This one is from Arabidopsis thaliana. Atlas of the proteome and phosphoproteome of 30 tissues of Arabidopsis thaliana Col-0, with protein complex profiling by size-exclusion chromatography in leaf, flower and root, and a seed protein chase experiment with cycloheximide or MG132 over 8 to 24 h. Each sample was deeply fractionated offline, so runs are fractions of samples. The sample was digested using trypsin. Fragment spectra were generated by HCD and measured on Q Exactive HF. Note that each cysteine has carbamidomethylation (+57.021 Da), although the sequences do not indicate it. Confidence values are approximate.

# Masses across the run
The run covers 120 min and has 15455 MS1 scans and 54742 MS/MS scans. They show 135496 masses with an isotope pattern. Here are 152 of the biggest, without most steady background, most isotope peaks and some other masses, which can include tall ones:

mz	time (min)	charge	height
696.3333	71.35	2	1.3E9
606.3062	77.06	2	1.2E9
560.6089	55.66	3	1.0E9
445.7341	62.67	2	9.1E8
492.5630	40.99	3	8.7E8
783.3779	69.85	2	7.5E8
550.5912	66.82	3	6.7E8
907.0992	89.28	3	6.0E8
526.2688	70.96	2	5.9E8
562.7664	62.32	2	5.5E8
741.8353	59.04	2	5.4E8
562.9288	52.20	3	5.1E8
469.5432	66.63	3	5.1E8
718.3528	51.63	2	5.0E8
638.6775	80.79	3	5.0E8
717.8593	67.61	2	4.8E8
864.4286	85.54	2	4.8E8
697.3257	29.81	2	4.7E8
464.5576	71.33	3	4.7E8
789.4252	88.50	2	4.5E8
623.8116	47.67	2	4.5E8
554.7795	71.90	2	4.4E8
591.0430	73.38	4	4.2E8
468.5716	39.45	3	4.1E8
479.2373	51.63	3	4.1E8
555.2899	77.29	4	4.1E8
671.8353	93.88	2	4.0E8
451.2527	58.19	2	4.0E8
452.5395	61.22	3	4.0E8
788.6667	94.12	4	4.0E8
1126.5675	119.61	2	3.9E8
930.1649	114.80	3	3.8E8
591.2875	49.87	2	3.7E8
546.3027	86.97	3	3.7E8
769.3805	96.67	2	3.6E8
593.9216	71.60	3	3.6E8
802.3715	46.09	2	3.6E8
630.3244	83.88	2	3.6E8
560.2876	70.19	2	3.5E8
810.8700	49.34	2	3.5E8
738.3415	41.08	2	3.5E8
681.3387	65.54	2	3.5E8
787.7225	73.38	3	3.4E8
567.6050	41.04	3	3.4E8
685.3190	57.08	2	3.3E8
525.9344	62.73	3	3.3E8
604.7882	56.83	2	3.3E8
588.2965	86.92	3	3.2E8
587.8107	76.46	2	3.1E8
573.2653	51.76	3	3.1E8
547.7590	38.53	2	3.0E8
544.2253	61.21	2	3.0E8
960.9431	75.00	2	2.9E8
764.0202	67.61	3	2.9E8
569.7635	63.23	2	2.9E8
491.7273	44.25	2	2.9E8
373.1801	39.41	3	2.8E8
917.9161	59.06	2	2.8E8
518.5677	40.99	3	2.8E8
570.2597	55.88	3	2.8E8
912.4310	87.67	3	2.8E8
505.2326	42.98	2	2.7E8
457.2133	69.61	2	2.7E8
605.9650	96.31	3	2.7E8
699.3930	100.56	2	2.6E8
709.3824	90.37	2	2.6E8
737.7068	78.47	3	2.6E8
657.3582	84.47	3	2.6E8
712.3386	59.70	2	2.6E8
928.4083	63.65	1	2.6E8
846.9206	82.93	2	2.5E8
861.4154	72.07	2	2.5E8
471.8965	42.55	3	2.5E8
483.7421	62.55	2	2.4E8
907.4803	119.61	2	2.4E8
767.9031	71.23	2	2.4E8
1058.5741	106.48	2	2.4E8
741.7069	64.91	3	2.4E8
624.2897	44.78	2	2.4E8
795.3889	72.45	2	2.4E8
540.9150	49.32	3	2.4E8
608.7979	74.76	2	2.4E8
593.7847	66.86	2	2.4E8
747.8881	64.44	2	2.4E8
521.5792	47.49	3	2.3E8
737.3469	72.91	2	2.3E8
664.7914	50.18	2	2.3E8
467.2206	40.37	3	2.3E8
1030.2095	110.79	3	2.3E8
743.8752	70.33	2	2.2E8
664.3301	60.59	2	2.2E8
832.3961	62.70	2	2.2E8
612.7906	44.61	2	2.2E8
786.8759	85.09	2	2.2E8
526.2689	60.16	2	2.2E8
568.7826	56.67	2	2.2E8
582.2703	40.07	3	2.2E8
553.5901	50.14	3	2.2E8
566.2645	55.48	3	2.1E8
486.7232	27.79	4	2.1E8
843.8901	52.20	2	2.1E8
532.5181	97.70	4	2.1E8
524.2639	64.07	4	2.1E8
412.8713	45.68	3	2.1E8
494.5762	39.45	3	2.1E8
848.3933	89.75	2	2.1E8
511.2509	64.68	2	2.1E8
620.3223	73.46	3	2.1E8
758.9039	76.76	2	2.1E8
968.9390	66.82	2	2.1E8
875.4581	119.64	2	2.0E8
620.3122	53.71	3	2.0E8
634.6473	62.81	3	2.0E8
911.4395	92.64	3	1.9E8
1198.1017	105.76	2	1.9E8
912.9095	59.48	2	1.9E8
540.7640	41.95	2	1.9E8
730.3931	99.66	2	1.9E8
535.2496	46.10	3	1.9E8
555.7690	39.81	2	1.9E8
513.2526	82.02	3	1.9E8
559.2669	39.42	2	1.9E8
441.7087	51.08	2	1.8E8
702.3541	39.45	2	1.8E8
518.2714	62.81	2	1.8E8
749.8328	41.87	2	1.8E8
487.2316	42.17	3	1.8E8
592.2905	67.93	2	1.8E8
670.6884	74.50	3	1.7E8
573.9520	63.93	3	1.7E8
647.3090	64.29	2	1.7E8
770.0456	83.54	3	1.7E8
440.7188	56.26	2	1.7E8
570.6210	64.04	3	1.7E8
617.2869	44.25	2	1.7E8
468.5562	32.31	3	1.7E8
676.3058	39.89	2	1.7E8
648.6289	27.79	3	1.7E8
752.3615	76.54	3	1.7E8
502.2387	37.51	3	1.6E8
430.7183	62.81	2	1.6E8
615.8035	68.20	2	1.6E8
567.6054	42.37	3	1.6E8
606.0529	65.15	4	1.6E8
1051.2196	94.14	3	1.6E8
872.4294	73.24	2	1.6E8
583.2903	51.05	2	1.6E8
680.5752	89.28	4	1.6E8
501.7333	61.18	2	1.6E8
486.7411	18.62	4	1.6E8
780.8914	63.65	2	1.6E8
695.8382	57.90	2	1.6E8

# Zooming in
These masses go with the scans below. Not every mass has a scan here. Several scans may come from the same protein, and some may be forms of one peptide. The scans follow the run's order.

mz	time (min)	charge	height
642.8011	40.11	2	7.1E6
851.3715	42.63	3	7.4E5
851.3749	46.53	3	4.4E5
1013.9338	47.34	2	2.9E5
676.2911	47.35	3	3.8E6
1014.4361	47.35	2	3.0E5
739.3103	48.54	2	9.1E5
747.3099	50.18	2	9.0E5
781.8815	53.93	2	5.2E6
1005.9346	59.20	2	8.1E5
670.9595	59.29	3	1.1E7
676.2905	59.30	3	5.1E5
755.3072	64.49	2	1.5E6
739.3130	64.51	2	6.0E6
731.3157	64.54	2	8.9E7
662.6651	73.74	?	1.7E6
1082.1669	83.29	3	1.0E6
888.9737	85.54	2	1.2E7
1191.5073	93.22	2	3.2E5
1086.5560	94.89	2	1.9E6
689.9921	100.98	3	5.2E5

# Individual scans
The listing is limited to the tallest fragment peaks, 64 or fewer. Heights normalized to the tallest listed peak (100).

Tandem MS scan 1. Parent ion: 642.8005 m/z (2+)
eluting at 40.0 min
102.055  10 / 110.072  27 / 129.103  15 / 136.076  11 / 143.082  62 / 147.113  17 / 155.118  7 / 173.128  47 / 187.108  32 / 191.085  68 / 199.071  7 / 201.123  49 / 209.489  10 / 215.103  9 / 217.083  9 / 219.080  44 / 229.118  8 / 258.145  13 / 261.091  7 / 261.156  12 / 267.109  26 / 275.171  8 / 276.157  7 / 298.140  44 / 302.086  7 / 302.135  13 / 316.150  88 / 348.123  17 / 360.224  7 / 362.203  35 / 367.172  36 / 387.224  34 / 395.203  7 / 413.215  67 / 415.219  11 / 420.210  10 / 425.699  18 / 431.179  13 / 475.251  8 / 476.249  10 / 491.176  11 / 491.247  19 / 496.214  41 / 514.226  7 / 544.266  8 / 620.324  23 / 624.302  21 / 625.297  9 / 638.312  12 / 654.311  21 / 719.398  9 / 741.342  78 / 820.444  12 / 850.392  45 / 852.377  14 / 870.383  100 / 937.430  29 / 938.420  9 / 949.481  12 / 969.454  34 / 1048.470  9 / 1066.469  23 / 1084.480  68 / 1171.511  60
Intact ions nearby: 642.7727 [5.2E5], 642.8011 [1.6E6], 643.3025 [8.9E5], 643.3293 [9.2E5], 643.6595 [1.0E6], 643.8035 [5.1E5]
Top candidate: LSDVESYESQK [near certain, 99%]
Peak annotations: immonium E (102.055) | y1-H2O (129.103) | immonium Y (136.076) | y1 (147.113) | a2 (173.128) | DV-CO internal (187.108) | ES-H2O internal (199.071) | b2 (201.123) | DV internal (215.103) | ES internal (217.083) | VE internal (229.118) | y2-NH3 (258.145) | y2 (275.171) | b3-H2O (298.140) | SDV internal (302.135) | b3 (316.150) | y3 (362.203) | a4 (387.224) | b4 (415.219) | SDVE internal (431.179) | y4 (491.247) | b5 (544.266) | y5 (654.311) | y6 (741.342) | y7-H2O (852.377) | y7 (870.383) | y8 (969.454) | y9-H2O (1066.469) | y9 (1084.480) | y10 (1171.511)
Probably co-isolated: SMESPDYDVNK (2+, m/z 642.77): b2 (219.080) | y2 (261.156) | b3 (348.123) | y3 (360.224) | y4 (475.251) | y5 (638.312) | y7 (850.392) | y8 (937.430)

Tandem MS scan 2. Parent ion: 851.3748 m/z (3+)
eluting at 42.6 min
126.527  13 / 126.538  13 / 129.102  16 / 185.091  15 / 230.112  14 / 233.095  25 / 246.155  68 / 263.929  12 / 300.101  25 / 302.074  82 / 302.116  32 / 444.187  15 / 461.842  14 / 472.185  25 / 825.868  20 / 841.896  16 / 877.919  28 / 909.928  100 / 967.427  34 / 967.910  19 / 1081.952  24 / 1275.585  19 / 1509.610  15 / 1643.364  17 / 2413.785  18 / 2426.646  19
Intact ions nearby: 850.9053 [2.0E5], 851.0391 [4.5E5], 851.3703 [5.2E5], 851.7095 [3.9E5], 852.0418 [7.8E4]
Top candidate: EMGATQDPASM[+15.9949]AANQEGKEEVDAR via the M+1 peak [toss-up, 60%]
Peak annotations: TQ internal (230.112) | a2 (233.095) | y2 (246.155) | b3-H2O (300.101) | b5-H2O (472.185) | y15^2 (825.868) | y17-CH4SO^2 (877.919) | y17^2 (909.928) | y18^2 (967.427)

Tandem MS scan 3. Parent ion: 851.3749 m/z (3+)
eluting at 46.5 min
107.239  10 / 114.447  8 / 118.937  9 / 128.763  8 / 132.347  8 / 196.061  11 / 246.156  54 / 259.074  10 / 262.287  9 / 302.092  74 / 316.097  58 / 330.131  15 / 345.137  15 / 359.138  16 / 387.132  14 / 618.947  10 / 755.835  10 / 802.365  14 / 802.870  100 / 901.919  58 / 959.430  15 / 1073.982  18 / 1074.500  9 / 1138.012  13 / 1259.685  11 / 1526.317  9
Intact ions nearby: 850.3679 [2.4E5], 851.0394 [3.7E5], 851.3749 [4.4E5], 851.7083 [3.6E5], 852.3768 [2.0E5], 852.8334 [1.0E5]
Top candidate: EM[+15.9949]GATQDPASMAANQEGKEEVDAR via the M+1 peak [toss-up, 60%]
Peak annotations: y2 (246.156) | b2-H2O (259.074) | b3-H2O (316.097) | TQD internal (345.137) | b4-H2O (387.132) | y17^2 (901.919) | y18^2 (959.430) | y20^2 (1073.982) | y22^2 (1138.012)

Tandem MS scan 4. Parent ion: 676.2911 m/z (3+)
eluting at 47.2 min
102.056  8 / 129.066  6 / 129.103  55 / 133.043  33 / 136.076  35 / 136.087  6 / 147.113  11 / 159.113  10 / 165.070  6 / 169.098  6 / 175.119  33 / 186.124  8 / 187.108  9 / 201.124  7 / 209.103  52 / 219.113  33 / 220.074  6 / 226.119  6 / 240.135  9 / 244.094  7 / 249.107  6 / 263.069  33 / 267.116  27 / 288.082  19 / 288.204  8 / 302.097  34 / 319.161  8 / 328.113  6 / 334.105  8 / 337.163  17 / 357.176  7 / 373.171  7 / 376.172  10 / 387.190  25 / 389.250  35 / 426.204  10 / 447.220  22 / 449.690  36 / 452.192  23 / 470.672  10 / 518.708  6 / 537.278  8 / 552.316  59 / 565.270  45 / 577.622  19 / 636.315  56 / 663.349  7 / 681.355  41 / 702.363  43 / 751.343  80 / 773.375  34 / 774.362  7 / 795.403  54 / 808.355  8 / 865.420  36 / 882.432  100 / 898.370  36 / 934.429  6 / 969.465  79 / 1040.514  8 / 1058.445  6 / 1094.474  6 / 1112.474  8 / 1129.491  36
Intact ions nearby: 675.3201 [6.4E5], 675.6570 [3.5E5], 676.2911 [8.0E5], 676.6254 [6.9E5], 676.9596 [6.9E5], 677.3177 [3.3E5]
Top candidate: AHQDLADM[+15.9949]CSSNEYTLR [near certain, 99%]
Peak annotations: immonium E (102.056) | immonium C(cam) (133.043) | immonium Y (136.076) | y1 (175.119) | y3-H2O^2 (186.124) | b2 (209.103) | QD internal (244.094) | DM[+15.9949] internal (263.069) | y2 (288.204) | ADM[+15.9949] internal (334.105) | b3 (337.163) | QDL internal (357.176) | b7^2 (376.172) | y3 (389.250) | b8^2 (449.690) | b4 (452.192) | a5 (537.278) | y4 (552.316) | b5 (565.270) | b6 (636.315) | y5-H2O (663.349) | y5 (681.355) | b7 (751.343) | y6 (795.403) | y7-NH3 (865.420) | y7 (882.432) | b8 (898.370) | y8 (969.465) | y9-NH3 (1112.474) | y9 (1129.491)

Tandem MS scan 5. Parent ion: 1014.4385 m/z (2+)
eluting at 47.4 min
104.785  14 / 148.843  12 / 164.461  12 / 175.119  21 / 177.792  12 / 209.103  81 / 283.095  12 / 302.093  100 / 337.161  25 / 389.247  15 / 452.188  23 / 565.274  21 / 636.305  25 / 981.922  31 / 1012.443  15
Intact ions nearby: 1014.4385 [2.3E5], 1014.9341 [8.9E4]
Top candidate: AHQDLADM[+15.9949]CSSNEYTLR via the M+1 peak [very likely, 90%]
Peak annotations: y1 (175.119) | b2 (209.103) | b3 (337.161) | y3 (389.247) | b4 (452.188) | b5 (565.274) | b6 (636.305)

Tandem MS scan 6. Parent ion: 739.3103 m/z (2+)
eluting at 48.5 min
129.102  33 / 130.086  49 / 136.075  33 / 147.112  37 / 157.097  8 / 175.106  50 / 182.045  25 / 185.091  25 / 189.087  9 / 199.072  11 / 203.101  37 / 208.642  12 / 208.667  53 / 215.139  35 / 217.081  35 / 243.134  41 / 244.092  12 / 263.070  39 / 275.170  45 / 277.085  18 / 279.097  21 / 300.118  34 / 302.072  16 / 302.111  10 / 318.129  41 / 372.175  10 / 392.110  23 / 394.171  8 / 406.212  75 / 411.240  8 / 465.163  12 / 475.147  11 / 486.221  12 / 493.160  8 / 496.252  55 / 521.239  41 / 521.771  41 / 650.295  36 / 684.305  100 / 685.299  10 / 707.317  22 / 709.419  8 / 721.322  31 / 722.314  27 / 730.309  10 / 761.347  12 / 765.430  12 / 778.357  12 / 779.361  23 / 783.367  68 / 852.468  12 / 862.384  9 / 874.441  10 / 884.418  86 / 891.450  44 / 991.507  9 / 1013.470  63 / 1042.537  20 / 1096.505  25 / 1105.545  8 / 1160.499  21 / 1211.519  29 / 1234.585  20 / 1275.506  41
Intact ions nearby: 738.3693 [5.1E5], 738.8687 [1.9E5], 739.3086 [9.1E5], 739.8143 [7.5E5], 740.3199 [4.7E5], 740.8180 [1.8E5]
Top candidate: TTDM[+15.9949]ETVYDMGAK [near certain, 99%]
Peak annotations: y1-H2O (129.102) | y1-NH3 (130.086) | immonium Y (136.075) | y1 (147.112) | a2 (175.106) | b2-H2O (185.091) | TD-CO internal (189.087) | TD-H2O internal (199.072) | b2 (203.101) | TD internal (217.081) | DM[+15.9949] internal (263.070) | y3 (275.170) | M[+15.9949]E internal (277.085) | YD internal (279.097) | b3-H2O (300.118) | b3 (318.129) | DM[+15.9949]E internal (392.110) | y4 (406.212) | b4 (465.163) | TDM[+15.9949]E internal (493.160) | y5 (521.239) | y6 (684.305) | p-H2O^2 (730.309) | y7 (783.367) | y8 (884.418) | y9 (1013.470) | y10 (1160.499) | y11-CH4SO (1211.519) | y11 (1275.506)
Probably co-isolated: IEENVLQGSETEK (2+, m/z 738.37): b2 (243.134) | b3 (372.175) | b4 (486.221) | y6 (650.295) | y7 (778.357)

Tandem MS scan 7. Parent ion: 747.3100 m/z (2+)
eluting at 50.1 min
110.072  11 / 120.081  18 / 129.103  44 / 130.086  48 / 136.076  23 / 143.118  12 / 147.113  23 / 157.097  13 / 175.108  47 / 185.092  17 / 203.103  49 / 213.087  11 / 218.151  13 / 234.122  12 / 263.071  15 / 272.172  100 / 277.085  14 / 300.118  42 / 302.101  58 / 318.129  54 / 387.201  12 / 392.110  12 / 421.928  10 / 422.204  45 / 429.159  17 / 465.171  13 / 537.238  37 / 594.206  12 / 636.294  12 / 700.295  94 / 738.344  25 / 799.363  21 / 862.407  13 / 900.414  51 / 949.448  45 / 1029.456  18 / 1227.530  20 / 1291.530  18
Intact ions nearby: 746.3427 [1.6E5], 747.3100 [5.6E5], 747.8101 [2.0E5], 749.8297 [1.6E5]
Relative to scan 6, this peptide measures about 16.00 Da heavier. Shared peaks include that scan's b2, b3, b4 and y1. Moved by the same mass: that scan's y4 to 422.204, y5 to 537.238, y6 to 700.295, y7 to 799.363, y8 to 900.414.
Top candidate: TTDM[+15.9949]ETVYDM[+15.9949]GAK [near certain, 99%]
Peak annotations: y1-H2O (129.103) | y1-NH3 (130.086) | immonium Y (136.076) | y1 (147.113) | a2 (175.108) | b2-H2O (185.092) | b2 (203.103) | y2 (218.151) | DM[+15.9949] internal (263.071) | M[+15.9949]E internal (277.085) | b3-H2O (300.118) | b3 (318.129) | DM[+15.9949]E internal (392.110) | y4 (422.204) | b4 (465.171) | y5 (537.238) | b5 (594.206) | y6 (700.295) | y7 (799.363) | y8 (900.414) | y9 (1029.456) | y11 (1291.530)

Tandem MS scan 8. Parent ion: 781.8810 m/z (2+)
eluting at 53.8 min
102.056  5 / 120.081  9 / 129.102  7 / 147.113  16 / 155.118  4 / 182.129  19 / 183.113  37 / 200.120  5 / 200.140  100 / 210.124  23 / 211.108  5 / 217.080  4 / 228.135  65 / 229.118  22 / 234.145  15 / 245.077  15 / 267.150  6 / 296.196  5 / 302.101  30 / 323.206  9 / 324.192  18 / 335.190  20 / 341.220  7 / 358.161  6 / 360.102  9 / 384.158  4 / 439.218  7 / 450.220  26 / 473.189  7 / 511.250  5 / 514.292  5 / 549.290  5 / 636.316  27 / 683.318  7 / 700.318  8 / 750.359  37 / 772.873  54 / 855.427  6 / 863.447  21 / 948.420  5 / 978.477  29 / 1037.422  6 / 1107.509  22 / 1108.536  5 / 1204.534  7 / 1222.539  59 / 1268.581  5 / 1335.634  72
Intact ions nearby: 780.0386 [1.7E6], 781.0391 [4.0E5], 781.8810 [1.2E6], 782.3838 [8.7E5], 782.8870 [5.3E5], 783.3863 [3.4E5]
Top candidate: QVIDEDINSVDTSK [near certain, 99%]
Peak annotations: immonium E (102.056) | y1-H2O (129.102) | y1 (147.113) | a2 (200.140) | b2-H2O (210.124) | b2-NH3 (211.108) | DT internal (217.080) | b2 (228.135) | ID internal (229.118) | y2 (234.145) | DE internal (245.077) | b3-H2O (323.206) | b3-NH3 (324.192) | y3 (335.190) | b3 (341.220) | IDE internal (358.161) | DED internal (360.102) | b4-NH3 (439.218) | y4 (450.220) | IDED internal (473.189) | y5 (549.290) | y6 (636.316) | b6 (700.318) | y7 (750.359) | p-H2O^2 (772.873) | y8 (863.447) | y9 (978.477) | y10 (1107.509) | y11-H2O (1204.534) | y11 (1222.539) | y12 (1335.634)

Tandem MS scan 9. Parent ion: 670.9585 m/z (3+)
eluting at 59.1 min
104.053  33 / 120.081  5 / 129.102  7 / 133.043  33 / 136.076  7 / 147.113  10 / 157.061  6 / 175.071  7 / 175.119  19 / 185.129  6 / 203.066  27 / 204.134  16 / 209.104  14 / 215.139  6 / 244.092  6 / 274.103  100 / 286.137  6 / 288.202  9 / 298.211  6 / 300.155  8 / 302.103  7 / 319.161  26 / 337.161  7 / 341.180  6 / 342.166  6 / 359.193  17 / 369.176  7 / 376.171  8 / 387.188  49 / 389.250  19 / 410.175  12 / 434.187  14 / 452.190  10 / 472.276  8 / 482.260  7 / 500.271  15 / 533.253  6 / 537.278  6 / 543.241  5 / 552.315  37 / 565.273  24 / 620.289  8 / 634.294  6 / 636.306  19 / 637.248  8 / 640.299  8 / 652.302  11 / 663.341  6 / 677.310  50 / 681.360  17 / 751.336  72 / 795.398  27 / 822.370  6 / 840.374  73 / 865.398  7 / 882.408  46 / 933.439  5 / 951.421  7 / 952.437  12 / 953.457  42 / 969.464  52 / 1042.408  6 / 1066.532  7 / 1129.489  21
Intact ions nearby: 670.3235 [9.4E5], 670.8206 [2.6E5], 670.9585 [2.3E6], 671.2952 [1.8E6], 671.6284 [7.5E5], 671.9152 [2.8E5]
Relative to scan 4, this peptide measures about 16.00 Da lighter. Recurring here: that scan's y1, y2, y3, y4, y5, y6, y8 and y9.
Top candidate: AHQDLADMCSSNEYTLR [near certain, 99%]
Peak annotations: immonium M (104.053) | immonium C(cam) (133.043) | immonium Y (136.076) | y1 (175.119) | b2 (209.104) | y2 (288.202) | DLA internal (300.155) | b3 (337.161) | y5^2 (341.180) | b7^2 (376.171) | y3 (389.250) | b4 (452.190) | a5 (537.278) | y4 (552.315) | b5 (565.273) | b6 (636.306) | y5-H2O (663.341) | y5 (681.360) | b7 (751.336) | y6 (795.398) | y7-NH3 (865.398) | y8-NH3 (952.437) | y8 (969.464) | b9 (1042.408) | y9 (1129.489)

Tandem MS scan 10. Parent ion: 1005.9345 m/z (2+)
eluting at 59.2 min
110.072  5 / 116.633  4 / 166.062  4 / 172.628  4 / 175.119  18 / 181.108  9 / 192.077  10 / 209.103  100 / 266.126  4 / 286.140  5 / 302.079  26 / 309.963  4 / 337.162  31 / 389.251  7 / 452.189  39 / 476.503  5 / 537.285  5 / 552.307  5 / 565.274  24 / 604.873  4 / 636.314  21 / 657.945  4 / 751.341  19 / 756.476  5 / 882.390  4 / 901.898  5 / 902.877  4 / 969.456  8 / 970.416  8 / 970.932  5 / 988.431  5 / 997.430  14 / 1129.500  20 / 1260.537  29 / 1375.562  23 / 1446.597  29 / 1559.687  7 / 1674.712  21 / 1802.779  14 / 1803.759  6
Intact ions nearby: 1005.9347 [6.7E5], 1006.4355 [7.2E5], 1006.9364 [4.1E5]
The same neutral mass as scan 9, in a different charge state and at about the same time. The peaks in common include that scan's b5, b6, b7, y1, y3, y4, y8 and y9.
Top candidate: AHQDLADMCSSNEYTLR [near certain, 99%]
Peak annotations: immonium H (110.072) | y1 (175.119) | a2 (181.108) | b2 (209.103) | HQ internal (266.126) | b3 (337.162) | y3 (389.251) | b4 (452.189) | y4 (552.307) | b5 (565.274) | b6 (636.314) | b7 (751.341) | b8 (882.390) | y15^2 (901.898) | y8 (969.456) | y16^2 (970.416) | p-NH3^2 (997.430) | y9 (1129.500) | y10 (1260.537) | y11 (1375.562) | y12 (1446.597) | y13 (1559.687) | y14 (1674.712) | y15 (1802.779)

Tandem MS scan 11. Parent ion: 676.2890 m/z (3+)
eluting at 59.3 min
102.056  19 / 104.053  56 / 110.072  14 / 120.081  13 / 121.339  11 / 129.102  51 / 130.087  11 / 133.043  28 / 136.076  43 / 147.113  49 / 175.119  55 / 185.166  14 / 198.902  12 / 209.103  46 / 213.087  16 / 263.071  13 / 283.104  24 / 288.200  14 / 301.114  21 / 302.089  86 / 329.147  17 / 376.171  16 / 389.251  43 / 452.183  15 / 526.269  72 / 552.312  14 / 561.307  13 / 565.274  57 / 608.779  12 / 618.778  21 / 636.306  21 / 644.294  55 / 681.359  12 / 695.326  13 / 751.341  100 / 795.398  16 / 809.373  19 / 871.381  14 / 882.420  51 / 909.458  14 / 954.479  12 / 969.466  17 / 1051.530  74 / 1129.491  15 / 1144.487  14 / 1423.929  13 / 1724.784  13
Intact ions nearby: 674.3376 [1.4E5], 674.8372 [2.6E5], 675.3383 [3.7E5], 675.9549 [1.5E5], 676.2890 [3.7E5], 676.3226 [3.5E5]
The same precursor as scan 4, but 12 min later. The peaks in common include scan 4's y2, y3, y4, y5, y6, y7, y8 and y9.
Top candidate: AHQDLADM[+15.9949]CSSNEYTLR [near certain, 99%]
Peak annotations: immonium E (102.056) | immonium M (104.053) | immonium H (110.072) | immonium C(cam) (133.043) | immonium Y (136.076) | y1 (175.119) | b2 (209.103) | DM[+15.9949] internal (263.071) | y2 (288.200) | b7^2 (376.171) | y3 (389.251) | b4 (452.183) | y4 (552.312) | b5 (565.274) | b6 (636.306) | y5 (681.359) | b7 (751.341) | y6 (795.398) | y7 (882.420) | y8 (969.466) | y9 (1129.491)

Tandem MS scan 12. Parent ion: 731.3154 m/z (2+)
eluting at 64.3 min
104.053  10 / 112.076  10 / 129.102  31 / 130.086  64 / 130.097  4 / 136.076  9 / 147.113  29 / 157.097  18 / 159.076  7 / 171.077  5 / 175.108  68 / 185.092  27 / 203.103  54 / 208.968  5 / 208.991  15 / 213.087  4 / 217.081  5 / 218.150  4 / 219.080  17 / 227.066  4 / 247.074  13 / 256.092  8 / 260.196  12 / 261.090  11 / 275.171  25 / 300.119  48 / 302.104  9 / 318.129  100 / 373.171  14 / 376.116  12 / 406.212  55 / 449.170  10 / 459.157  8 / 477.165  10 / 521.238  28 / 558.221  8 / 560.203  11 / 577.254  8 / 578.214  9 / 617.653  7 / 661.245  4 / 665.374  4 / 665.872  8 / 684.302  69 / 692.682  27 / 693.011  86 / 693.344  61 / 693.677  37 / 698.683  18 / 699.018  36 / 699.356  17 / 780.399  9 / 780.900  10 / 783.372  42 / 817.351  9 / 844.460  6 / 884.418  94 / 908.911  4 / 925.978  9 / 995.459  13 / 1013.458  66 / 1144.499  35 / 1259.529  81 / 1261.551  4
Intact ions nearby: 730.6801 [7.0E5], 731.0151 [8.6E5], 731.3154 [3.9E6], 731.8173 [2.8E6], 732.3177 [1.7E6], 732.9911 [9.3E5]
Against scan 6, this peptide measures about 15.99 Da lighter. The peaks in common include that scan's y1, y3, y4, y5, y6, y7, y8 and y9. Shifted by that mass: scan 6's b4 to 449.170, y10 to 1144.499, y11 to 1259.529.
Top candidate: TTDMETVYDMGAK [near certain, 99%]
Peak annotations: immonium M (104.053) | y1-H2O (129.102) | y1-NH3 (130.086) | immonium Y (136.076) | y1 (147.113) | a2 (175.108) | b2-H2O (185.092) | b2 (203.103) | TD internal (217.081) | y2 (218.150) | DM-CO internal (219.080) | DM internal (247.074) | ME internal (261.090) | y3 (275.171) | b3-H2O (300.119) | b3 (318.129) | DME internal (376.116) | y4 (406.212) | b4 (449.170) | TDME internal (477.165) | y5 (521.238) | b5-H2O (560.203) | b5 (578.214) | b6-H2O (661.245) | y6 (684.302) | y7 (783.372) | y8 (884.418) | y9-H2O (995.459) | y9 (1013.458) | y10 (1144.499) | y11 (1259.529)

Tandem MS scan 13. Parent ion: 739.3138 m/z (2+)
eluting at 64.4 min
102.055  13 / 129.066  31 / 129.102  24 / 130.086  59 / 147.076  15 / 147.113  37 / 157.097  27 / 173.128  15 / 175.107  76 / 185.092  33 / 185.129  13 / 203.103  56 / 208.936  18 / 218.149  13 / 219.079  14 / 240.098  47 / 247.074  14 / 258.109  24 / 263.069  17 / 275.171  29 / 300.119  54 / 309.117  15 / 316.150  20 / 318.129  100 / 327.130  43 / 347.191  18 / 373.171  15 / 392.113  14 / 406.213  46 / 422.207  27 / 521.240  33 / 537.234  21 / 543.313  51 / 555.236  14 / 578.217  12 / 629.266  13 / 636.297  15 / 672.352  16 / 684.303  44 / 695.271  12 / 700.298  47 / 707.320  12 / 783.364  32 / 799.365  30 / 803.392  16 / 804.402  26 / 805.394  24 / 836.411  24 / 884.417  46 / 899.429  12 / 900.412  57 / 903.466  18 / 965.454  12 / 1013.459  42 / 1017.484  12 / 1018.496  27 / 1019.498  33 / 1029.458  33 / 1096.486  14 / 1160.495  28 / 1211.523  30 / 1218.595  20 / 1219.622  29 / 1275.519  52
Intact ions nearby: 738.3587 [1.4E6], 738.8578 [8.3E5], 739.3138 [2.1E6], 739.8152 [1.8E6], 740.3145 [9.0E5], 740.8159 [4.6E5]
Same precursor as scan 6, but 16 min later. A modification may sit on another residue here, which would move the fragments between the two sites. Shared peaks include scan 6's b2, b3, y1, y3, y10 and y11.
Top candidate: TTDMETVYDM[+15.9949]GAK [very likely, 90%] / TTDM[+15.9949]ETVYDMGAK [long shot, 10%]
The doubt is over which residue is modified.
Peak annotations for the first candidate: immonium E (102.055) | GA internal (129.066) | y1-H2O (129.102) | y1-NH3 (130.086) | y1 (147.113) | a2 (175.107) | b2-H2O (185.092) | b2 (203.103) | y2 (218.149) | DM-CO internal (219.079) | DM internal (247.074) | DM[+15.9949] internal (263.069) | y3 (275.171) | b3-H2O (300.119) | b3 (318.129) | y4 (422.207) | y5 (537.234) | b5 (578.217) | y11-H2O^2 (629.266) | y6-CH4SO (636.297) | y6 (700.298) | y7 (799.365) | y8-CH4SO (836.411) | y8 (900.412) | y9-CH4SO (965.454) | y9 (1029.458) | y10 (1160.495) | y11-CH4SO (1211.523) | y11 (1275.519)

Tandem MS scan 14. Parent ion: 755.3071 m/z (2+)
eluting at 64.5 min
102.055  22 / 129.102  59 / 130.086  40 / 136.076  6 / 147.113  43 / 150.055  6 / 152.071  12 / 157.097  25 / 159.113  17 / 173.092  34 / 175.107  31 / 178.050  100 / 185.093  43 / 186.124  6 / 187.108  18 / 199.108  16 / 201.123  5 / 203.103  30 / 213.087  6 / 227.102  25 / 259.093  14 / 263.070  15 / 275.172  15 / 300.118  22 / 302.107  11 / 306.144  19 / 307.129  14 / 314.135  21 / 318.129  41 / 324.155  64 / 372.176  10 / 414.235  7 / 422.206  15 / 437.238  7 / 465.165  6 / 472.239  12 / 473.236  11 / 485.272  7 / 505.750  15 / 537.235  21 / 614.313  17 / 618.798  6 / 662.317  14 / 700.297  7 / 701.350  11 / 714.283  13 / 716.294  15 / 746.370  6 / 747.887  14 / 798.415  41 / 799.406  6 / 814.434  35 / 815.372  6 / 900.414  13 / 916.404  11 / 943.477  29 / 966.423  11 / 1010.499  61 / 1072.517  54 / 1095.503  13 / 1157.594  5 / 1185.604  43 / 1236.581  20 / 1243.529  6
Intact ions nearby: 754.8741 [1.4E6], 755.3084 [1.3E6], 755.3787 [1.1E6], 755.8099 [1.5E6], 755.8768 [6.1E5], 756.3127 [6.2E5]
Compared with scan 7, this peptide measures about 15.99 Da heavier. Shared peaks include that scan's b2, b3, b4 and y1. Moved by the same mass: that scan's y6 to 716.294, y8 to 916.404.
Top candidate: TTDM[+15.9949]ETVYDM[+31.9898]GAK [very likely, 85%]
Peak annotations: immonium E (102.055) | y1-H2O (129.102) | y1-NH3 (130.086) | immonium Y (136.076) | y1 (147.113) | a2 (175.107) | b2-H2O (185.093) | y2-NH3 (201.123) | b2 (203.103) | y3 (275.172) | b3-H2O (300.118) | b3 (318.129) | b4 (465.165) | y6 (716.294) | y8 (916.404)

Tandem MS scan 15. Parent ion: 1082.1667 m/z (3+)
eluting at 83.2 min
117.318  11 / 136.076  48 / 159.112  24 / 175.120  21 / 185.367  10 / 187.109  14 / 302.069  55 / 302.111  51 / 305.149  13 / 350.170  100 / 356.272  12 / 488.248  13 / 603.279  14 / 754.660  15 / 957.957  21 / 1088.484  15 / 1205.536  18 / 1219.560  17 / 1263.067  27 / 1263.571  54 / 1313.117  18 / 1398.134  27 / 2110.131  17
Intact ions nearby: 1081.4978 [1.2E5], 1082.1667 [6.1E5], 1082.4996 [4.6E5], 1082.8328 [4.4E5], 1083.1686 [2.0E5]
Top candidate: SVYVGNVDYACTPEEVQLHFQTCGTVNR via the M+1 peak [very likely, 90%]
Peak annotations: immonium Y (136.076) | a2 (159.112) | y1 (175.120) | b2 (187.109) | b3 (350.170) | b5-H2O (488.248) | b6-NH3 (603.279) | y16^2 (957.957) | y18^2 (1088.484) | y20^2 (1205.536) | y10 (1219.560) | y21^2 (1263.067) | y21^2 isotope (1263.571) | y24^2 (1398.134)

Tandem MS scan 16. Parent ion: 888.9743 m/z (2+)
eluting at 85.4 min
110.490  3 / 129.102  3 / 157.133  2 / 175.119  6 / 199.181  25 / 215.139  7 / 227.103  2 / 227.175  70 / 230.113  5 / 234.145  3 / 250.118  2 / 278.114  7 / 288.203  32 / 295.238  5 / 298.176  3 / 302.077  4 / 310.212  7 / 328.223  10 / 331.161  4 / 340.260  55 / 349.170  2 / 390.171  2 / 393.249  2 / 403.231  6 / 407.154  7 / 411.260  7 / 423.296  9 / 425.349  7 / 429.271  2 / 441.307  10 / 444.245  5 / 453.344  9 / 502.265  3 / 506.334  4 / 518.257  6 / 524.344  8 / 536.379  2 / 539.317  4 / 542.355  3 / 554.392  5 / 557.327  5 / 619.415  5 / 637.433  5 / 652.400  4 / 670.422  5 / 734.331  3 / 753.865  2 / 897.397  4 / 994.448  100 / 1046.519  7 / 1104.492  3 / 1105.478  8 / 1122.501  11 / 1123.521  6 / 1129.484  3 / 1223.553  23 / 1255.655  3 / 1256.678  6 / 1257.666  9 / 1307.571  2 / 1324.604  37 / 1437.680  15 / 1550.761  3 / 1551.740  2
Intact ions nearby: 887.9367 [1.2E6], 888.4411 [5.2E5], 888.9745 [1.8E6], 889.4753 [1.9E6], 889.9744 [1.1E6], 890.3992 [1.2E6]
Top candidate: LLIITTQPYTDDDIR [near certain, 99%]
Peak annotations: y1 (175.119) | a2 (199.181) | IT internal (215.139) | b2 (227.175) | TQ internal (230.113) | y2 (288.203) | IIT-H2O internal (310.212) | IIT internal (328.223) | TTQ internal (331.161) | b3 (340.260) | y3 (403.231) | a4 (425.349) | IITT internal (429.271) | LIIT internal (441.307) | ITTQ internal (444.245) | b4 (453.344) | y4 (518.257) | b5-H2O (536.379) | b5 (554.392) | b6-H2O (637.433) | y6 (734.331) | y7 (897.397) | y8 (994.448) | y9-H2O (1104.492) | y9-NH3 (1105.478) | y9 (1122.501) | y10 (1223.553) | y11-NH3 (1307.571) | y11 (1324.604) | y12 (1437.680) | y13 (1550.761)

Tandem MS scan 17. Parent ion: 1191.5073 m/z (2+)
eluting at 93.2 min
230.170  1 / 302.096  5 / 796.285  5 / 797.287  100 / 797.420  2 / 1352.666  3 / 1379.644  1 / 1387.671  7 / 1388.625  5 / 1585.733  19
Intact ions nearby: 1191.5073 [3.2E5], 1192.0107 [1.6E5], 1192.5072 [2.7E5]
Top candidate: no reliable match

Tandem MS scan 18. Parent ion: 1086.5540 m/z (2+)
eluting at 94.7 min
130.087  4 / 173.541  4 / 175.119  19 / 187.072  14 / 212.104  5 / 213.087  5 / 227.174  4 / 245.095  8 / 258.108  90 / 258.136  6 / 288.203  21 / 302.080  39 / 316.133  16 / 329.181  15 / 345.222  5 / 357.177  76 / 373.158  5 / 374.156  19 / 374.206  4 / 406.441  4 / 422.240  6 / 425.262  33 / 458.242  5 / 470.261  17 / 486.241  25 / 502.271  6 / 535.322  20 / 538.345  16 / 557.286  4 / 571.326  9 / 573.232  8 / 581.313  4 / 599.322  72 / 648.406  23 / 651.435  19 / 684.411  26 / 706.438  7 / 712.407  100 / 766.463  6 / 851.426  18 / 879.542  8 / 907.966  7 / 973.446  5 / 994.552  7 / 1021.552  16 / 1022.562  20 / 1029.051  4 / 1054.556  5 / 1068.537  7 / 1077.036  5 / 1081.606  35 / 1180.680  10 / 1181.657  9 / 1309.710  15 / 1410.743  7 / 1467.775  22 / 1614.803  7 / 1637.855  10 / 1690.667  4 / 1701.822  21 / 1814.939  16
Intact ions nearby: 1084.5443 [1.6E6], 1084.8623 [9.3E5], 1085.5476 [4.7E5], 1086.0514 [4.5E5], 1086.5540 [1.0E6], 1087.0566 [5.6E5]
Top candidate: DAAVISM[+15.9949]GTEVSDLDLLHIR via the M+1 peak [very likely, 90%]
Peak annotations: y1 (175.119) | b2 (187.072) | LL internal (227.174) | b3 (258.108) | y2 (288.203) | a4 (329.181) | b4 (357.177) | y3 (425.262) | b5 (470.261) | y4 (538.345) | b6 (557.286) | y5 (651.435) | y6 (766.463) | y15^2 (851.426) | y7 (879.542) | y16^2 (907.966) | b10-H2O (973.446) | y8 (994.552) | p-H2O^2 (1077.036) | y9 (1081.606) | y10 (1180.680) | y11 (1309.710) | y12 (1410.743) | y13 (1467.775) | y14 (1614.803) | y15-CH4SO (1637.855) | y15 (1701.822) | y16 (1814.939)

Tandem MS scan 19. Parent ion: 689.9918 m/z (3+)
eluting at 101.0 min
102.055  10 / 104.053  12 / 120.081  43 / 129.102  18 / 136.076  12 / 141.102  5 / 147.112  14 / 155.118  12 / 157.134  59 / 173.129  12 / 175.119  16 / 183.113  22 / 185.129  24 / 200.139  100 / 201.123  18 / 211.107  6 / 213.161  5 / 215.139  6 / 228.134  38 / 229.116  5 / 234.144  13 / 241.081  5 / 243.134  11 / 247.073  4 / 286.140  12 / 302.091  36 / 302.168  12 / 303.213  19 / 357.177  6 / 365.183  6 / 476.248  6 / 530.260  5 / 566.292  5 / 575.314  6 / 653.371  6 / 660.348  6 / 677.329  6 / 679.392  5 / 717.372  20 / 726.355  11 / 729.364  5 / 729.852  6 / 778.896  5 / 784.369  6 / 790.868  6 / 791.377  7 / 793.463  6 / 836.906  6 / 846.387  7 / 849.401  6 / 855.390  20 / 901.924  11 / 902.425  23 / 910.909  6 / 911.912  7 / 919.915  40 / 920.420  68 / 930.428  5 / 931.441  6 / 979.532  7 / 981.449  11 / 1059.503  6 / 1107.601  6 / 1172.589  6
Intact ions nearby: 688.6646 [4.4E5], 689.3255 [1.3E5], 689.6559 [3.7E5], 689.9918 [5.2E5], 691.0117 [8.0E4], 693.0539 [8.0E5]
Top candidate: NLEEEVNSLRDELCMSK via the M+2 peak [very likely, 90%]
Peak annotations: immonium E (102.055) | immonium M (104.053) | y1-H2O (129.102) | y1 (147.112) | a2 (200.139) | b2-NH3 (211.107) | b2 (228.134) | y2 (234.144) | b3 (357.177) | y3 (365.183) | y12^2 (726.355) | y13^2 (790.868) | y13^2 isotope (791.377) | y14-H2O^2 (846.387) | y14^2 (855.390) | y15-H2O^2 (910.909) | y15^2 (919.915) | y15^2 isotope (920.420)

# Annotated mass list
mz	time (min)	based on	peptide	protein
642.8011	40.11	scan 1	LSDVESYESQK	Polynucleotide adenylyltransferase family protein (A0A178W299)
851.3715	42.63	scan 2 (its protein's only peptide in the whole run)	EMGATQDPASM[+15.9949]AANQEGKEEVDAR via the M+1 peak (uncertain)	PABN3, if the peptide is right (rests on one peptide)
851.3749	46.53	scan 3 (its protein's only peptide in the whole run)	EM[+15.9949]GATQDPASMAANQEGKEEVDAR via the M+1 peak (uncertain)	PABN3, if the peptide is right (rests on one peptide)
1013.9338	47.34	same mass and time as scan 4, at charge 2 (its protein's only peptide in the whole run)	AHQDLADM[+15.9949]CSSNEYTLR	PWP2 (rests on one peptide)
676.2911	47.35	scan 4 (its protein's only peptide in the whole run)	AHQDLADM[+15.9949]CSSNEYTLR	PWP2 (rests on one peptide)
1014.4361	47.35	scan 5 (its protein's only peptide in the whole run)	AHQDLADM[+15.9949]CSSNEYTLR via the M+1 peak	PWP2 (rests on one peptide)
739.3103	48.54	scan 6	TTDM[+15.9949]ETVYDMGAK	RuvB-like helicase (A0A7G2FL66)
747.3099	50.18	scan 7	TTDM[+15.9949]ETVYDM[+15.9949]GAK	RuvB-like helicase (A0A7G2FL66)
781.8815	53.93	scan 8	QVIDEDINSVDTSK	Polynucleotide adenylyltransferase family protein (A0A178W299)
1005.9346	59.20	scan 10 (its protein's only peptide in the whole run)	AHQDLADMCSSNEYTLR	PWP2 (rests on one peptide)
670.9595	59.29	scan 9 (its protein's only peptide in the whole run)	AHQDLADMCSSNEYTLR	PWP2 (rests on one peptide)
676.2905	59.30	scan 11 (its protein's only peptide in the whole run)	AHQDLADM[+15.9949]CSSNEYTLR	PWP2 (rests on one peptide)
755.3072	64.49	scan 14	TTDM[+15.9949]ETVYDM[+31.9898]GAK	RuvB-like helicase (A0A7G2FL66)
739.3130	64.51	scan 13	TTDMETVYDM[+15.9949]GAK (site uncertain)	RuvB-like helicase (A0A7G2FL66)
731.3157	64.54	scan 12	TTDMETVYDMGAK	RuvB-like helicase (A0A7G2FL66)
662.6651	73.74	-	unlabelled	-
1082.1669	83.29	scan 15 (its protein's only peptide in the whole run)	SVYVGNVDYACTPEEVQLHFQTCGTVNR via the M+1 peak	PABN3 (rests on one peptide)
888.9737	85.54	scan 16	LLIITTQPYTDDDIR	RuvB-like helicase (A0A7G2FL66)
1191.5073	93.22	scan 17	unlabelled	-
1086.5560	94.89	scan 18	DAAVISM[+15.9949]GTEVSDLDLLHIR via the M+1 peak	NOP5-2
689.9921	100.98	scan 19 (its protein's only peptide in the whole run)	NLEEEVNSLRDELCMSK via the M+2 peak	hypothetical protein (A0A7G2FC03) (rests on one peptide)

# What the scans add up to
- Scans 1 and 8: 2 peptides of Polynucleotide adenylyltransferase family protein (AXX17_At2g12860, A0A178W299). These scans cover residues 45-58 and 485-495 of its 754 residues.
- Scans 6, 7, 12, 13, 14 and 16: 2 peptides of RuvB-like helicase (AT9943_LOCUS23344, A0A7G2FL66). These scans cover residues 139-151 and 328-342 of its 570 residues.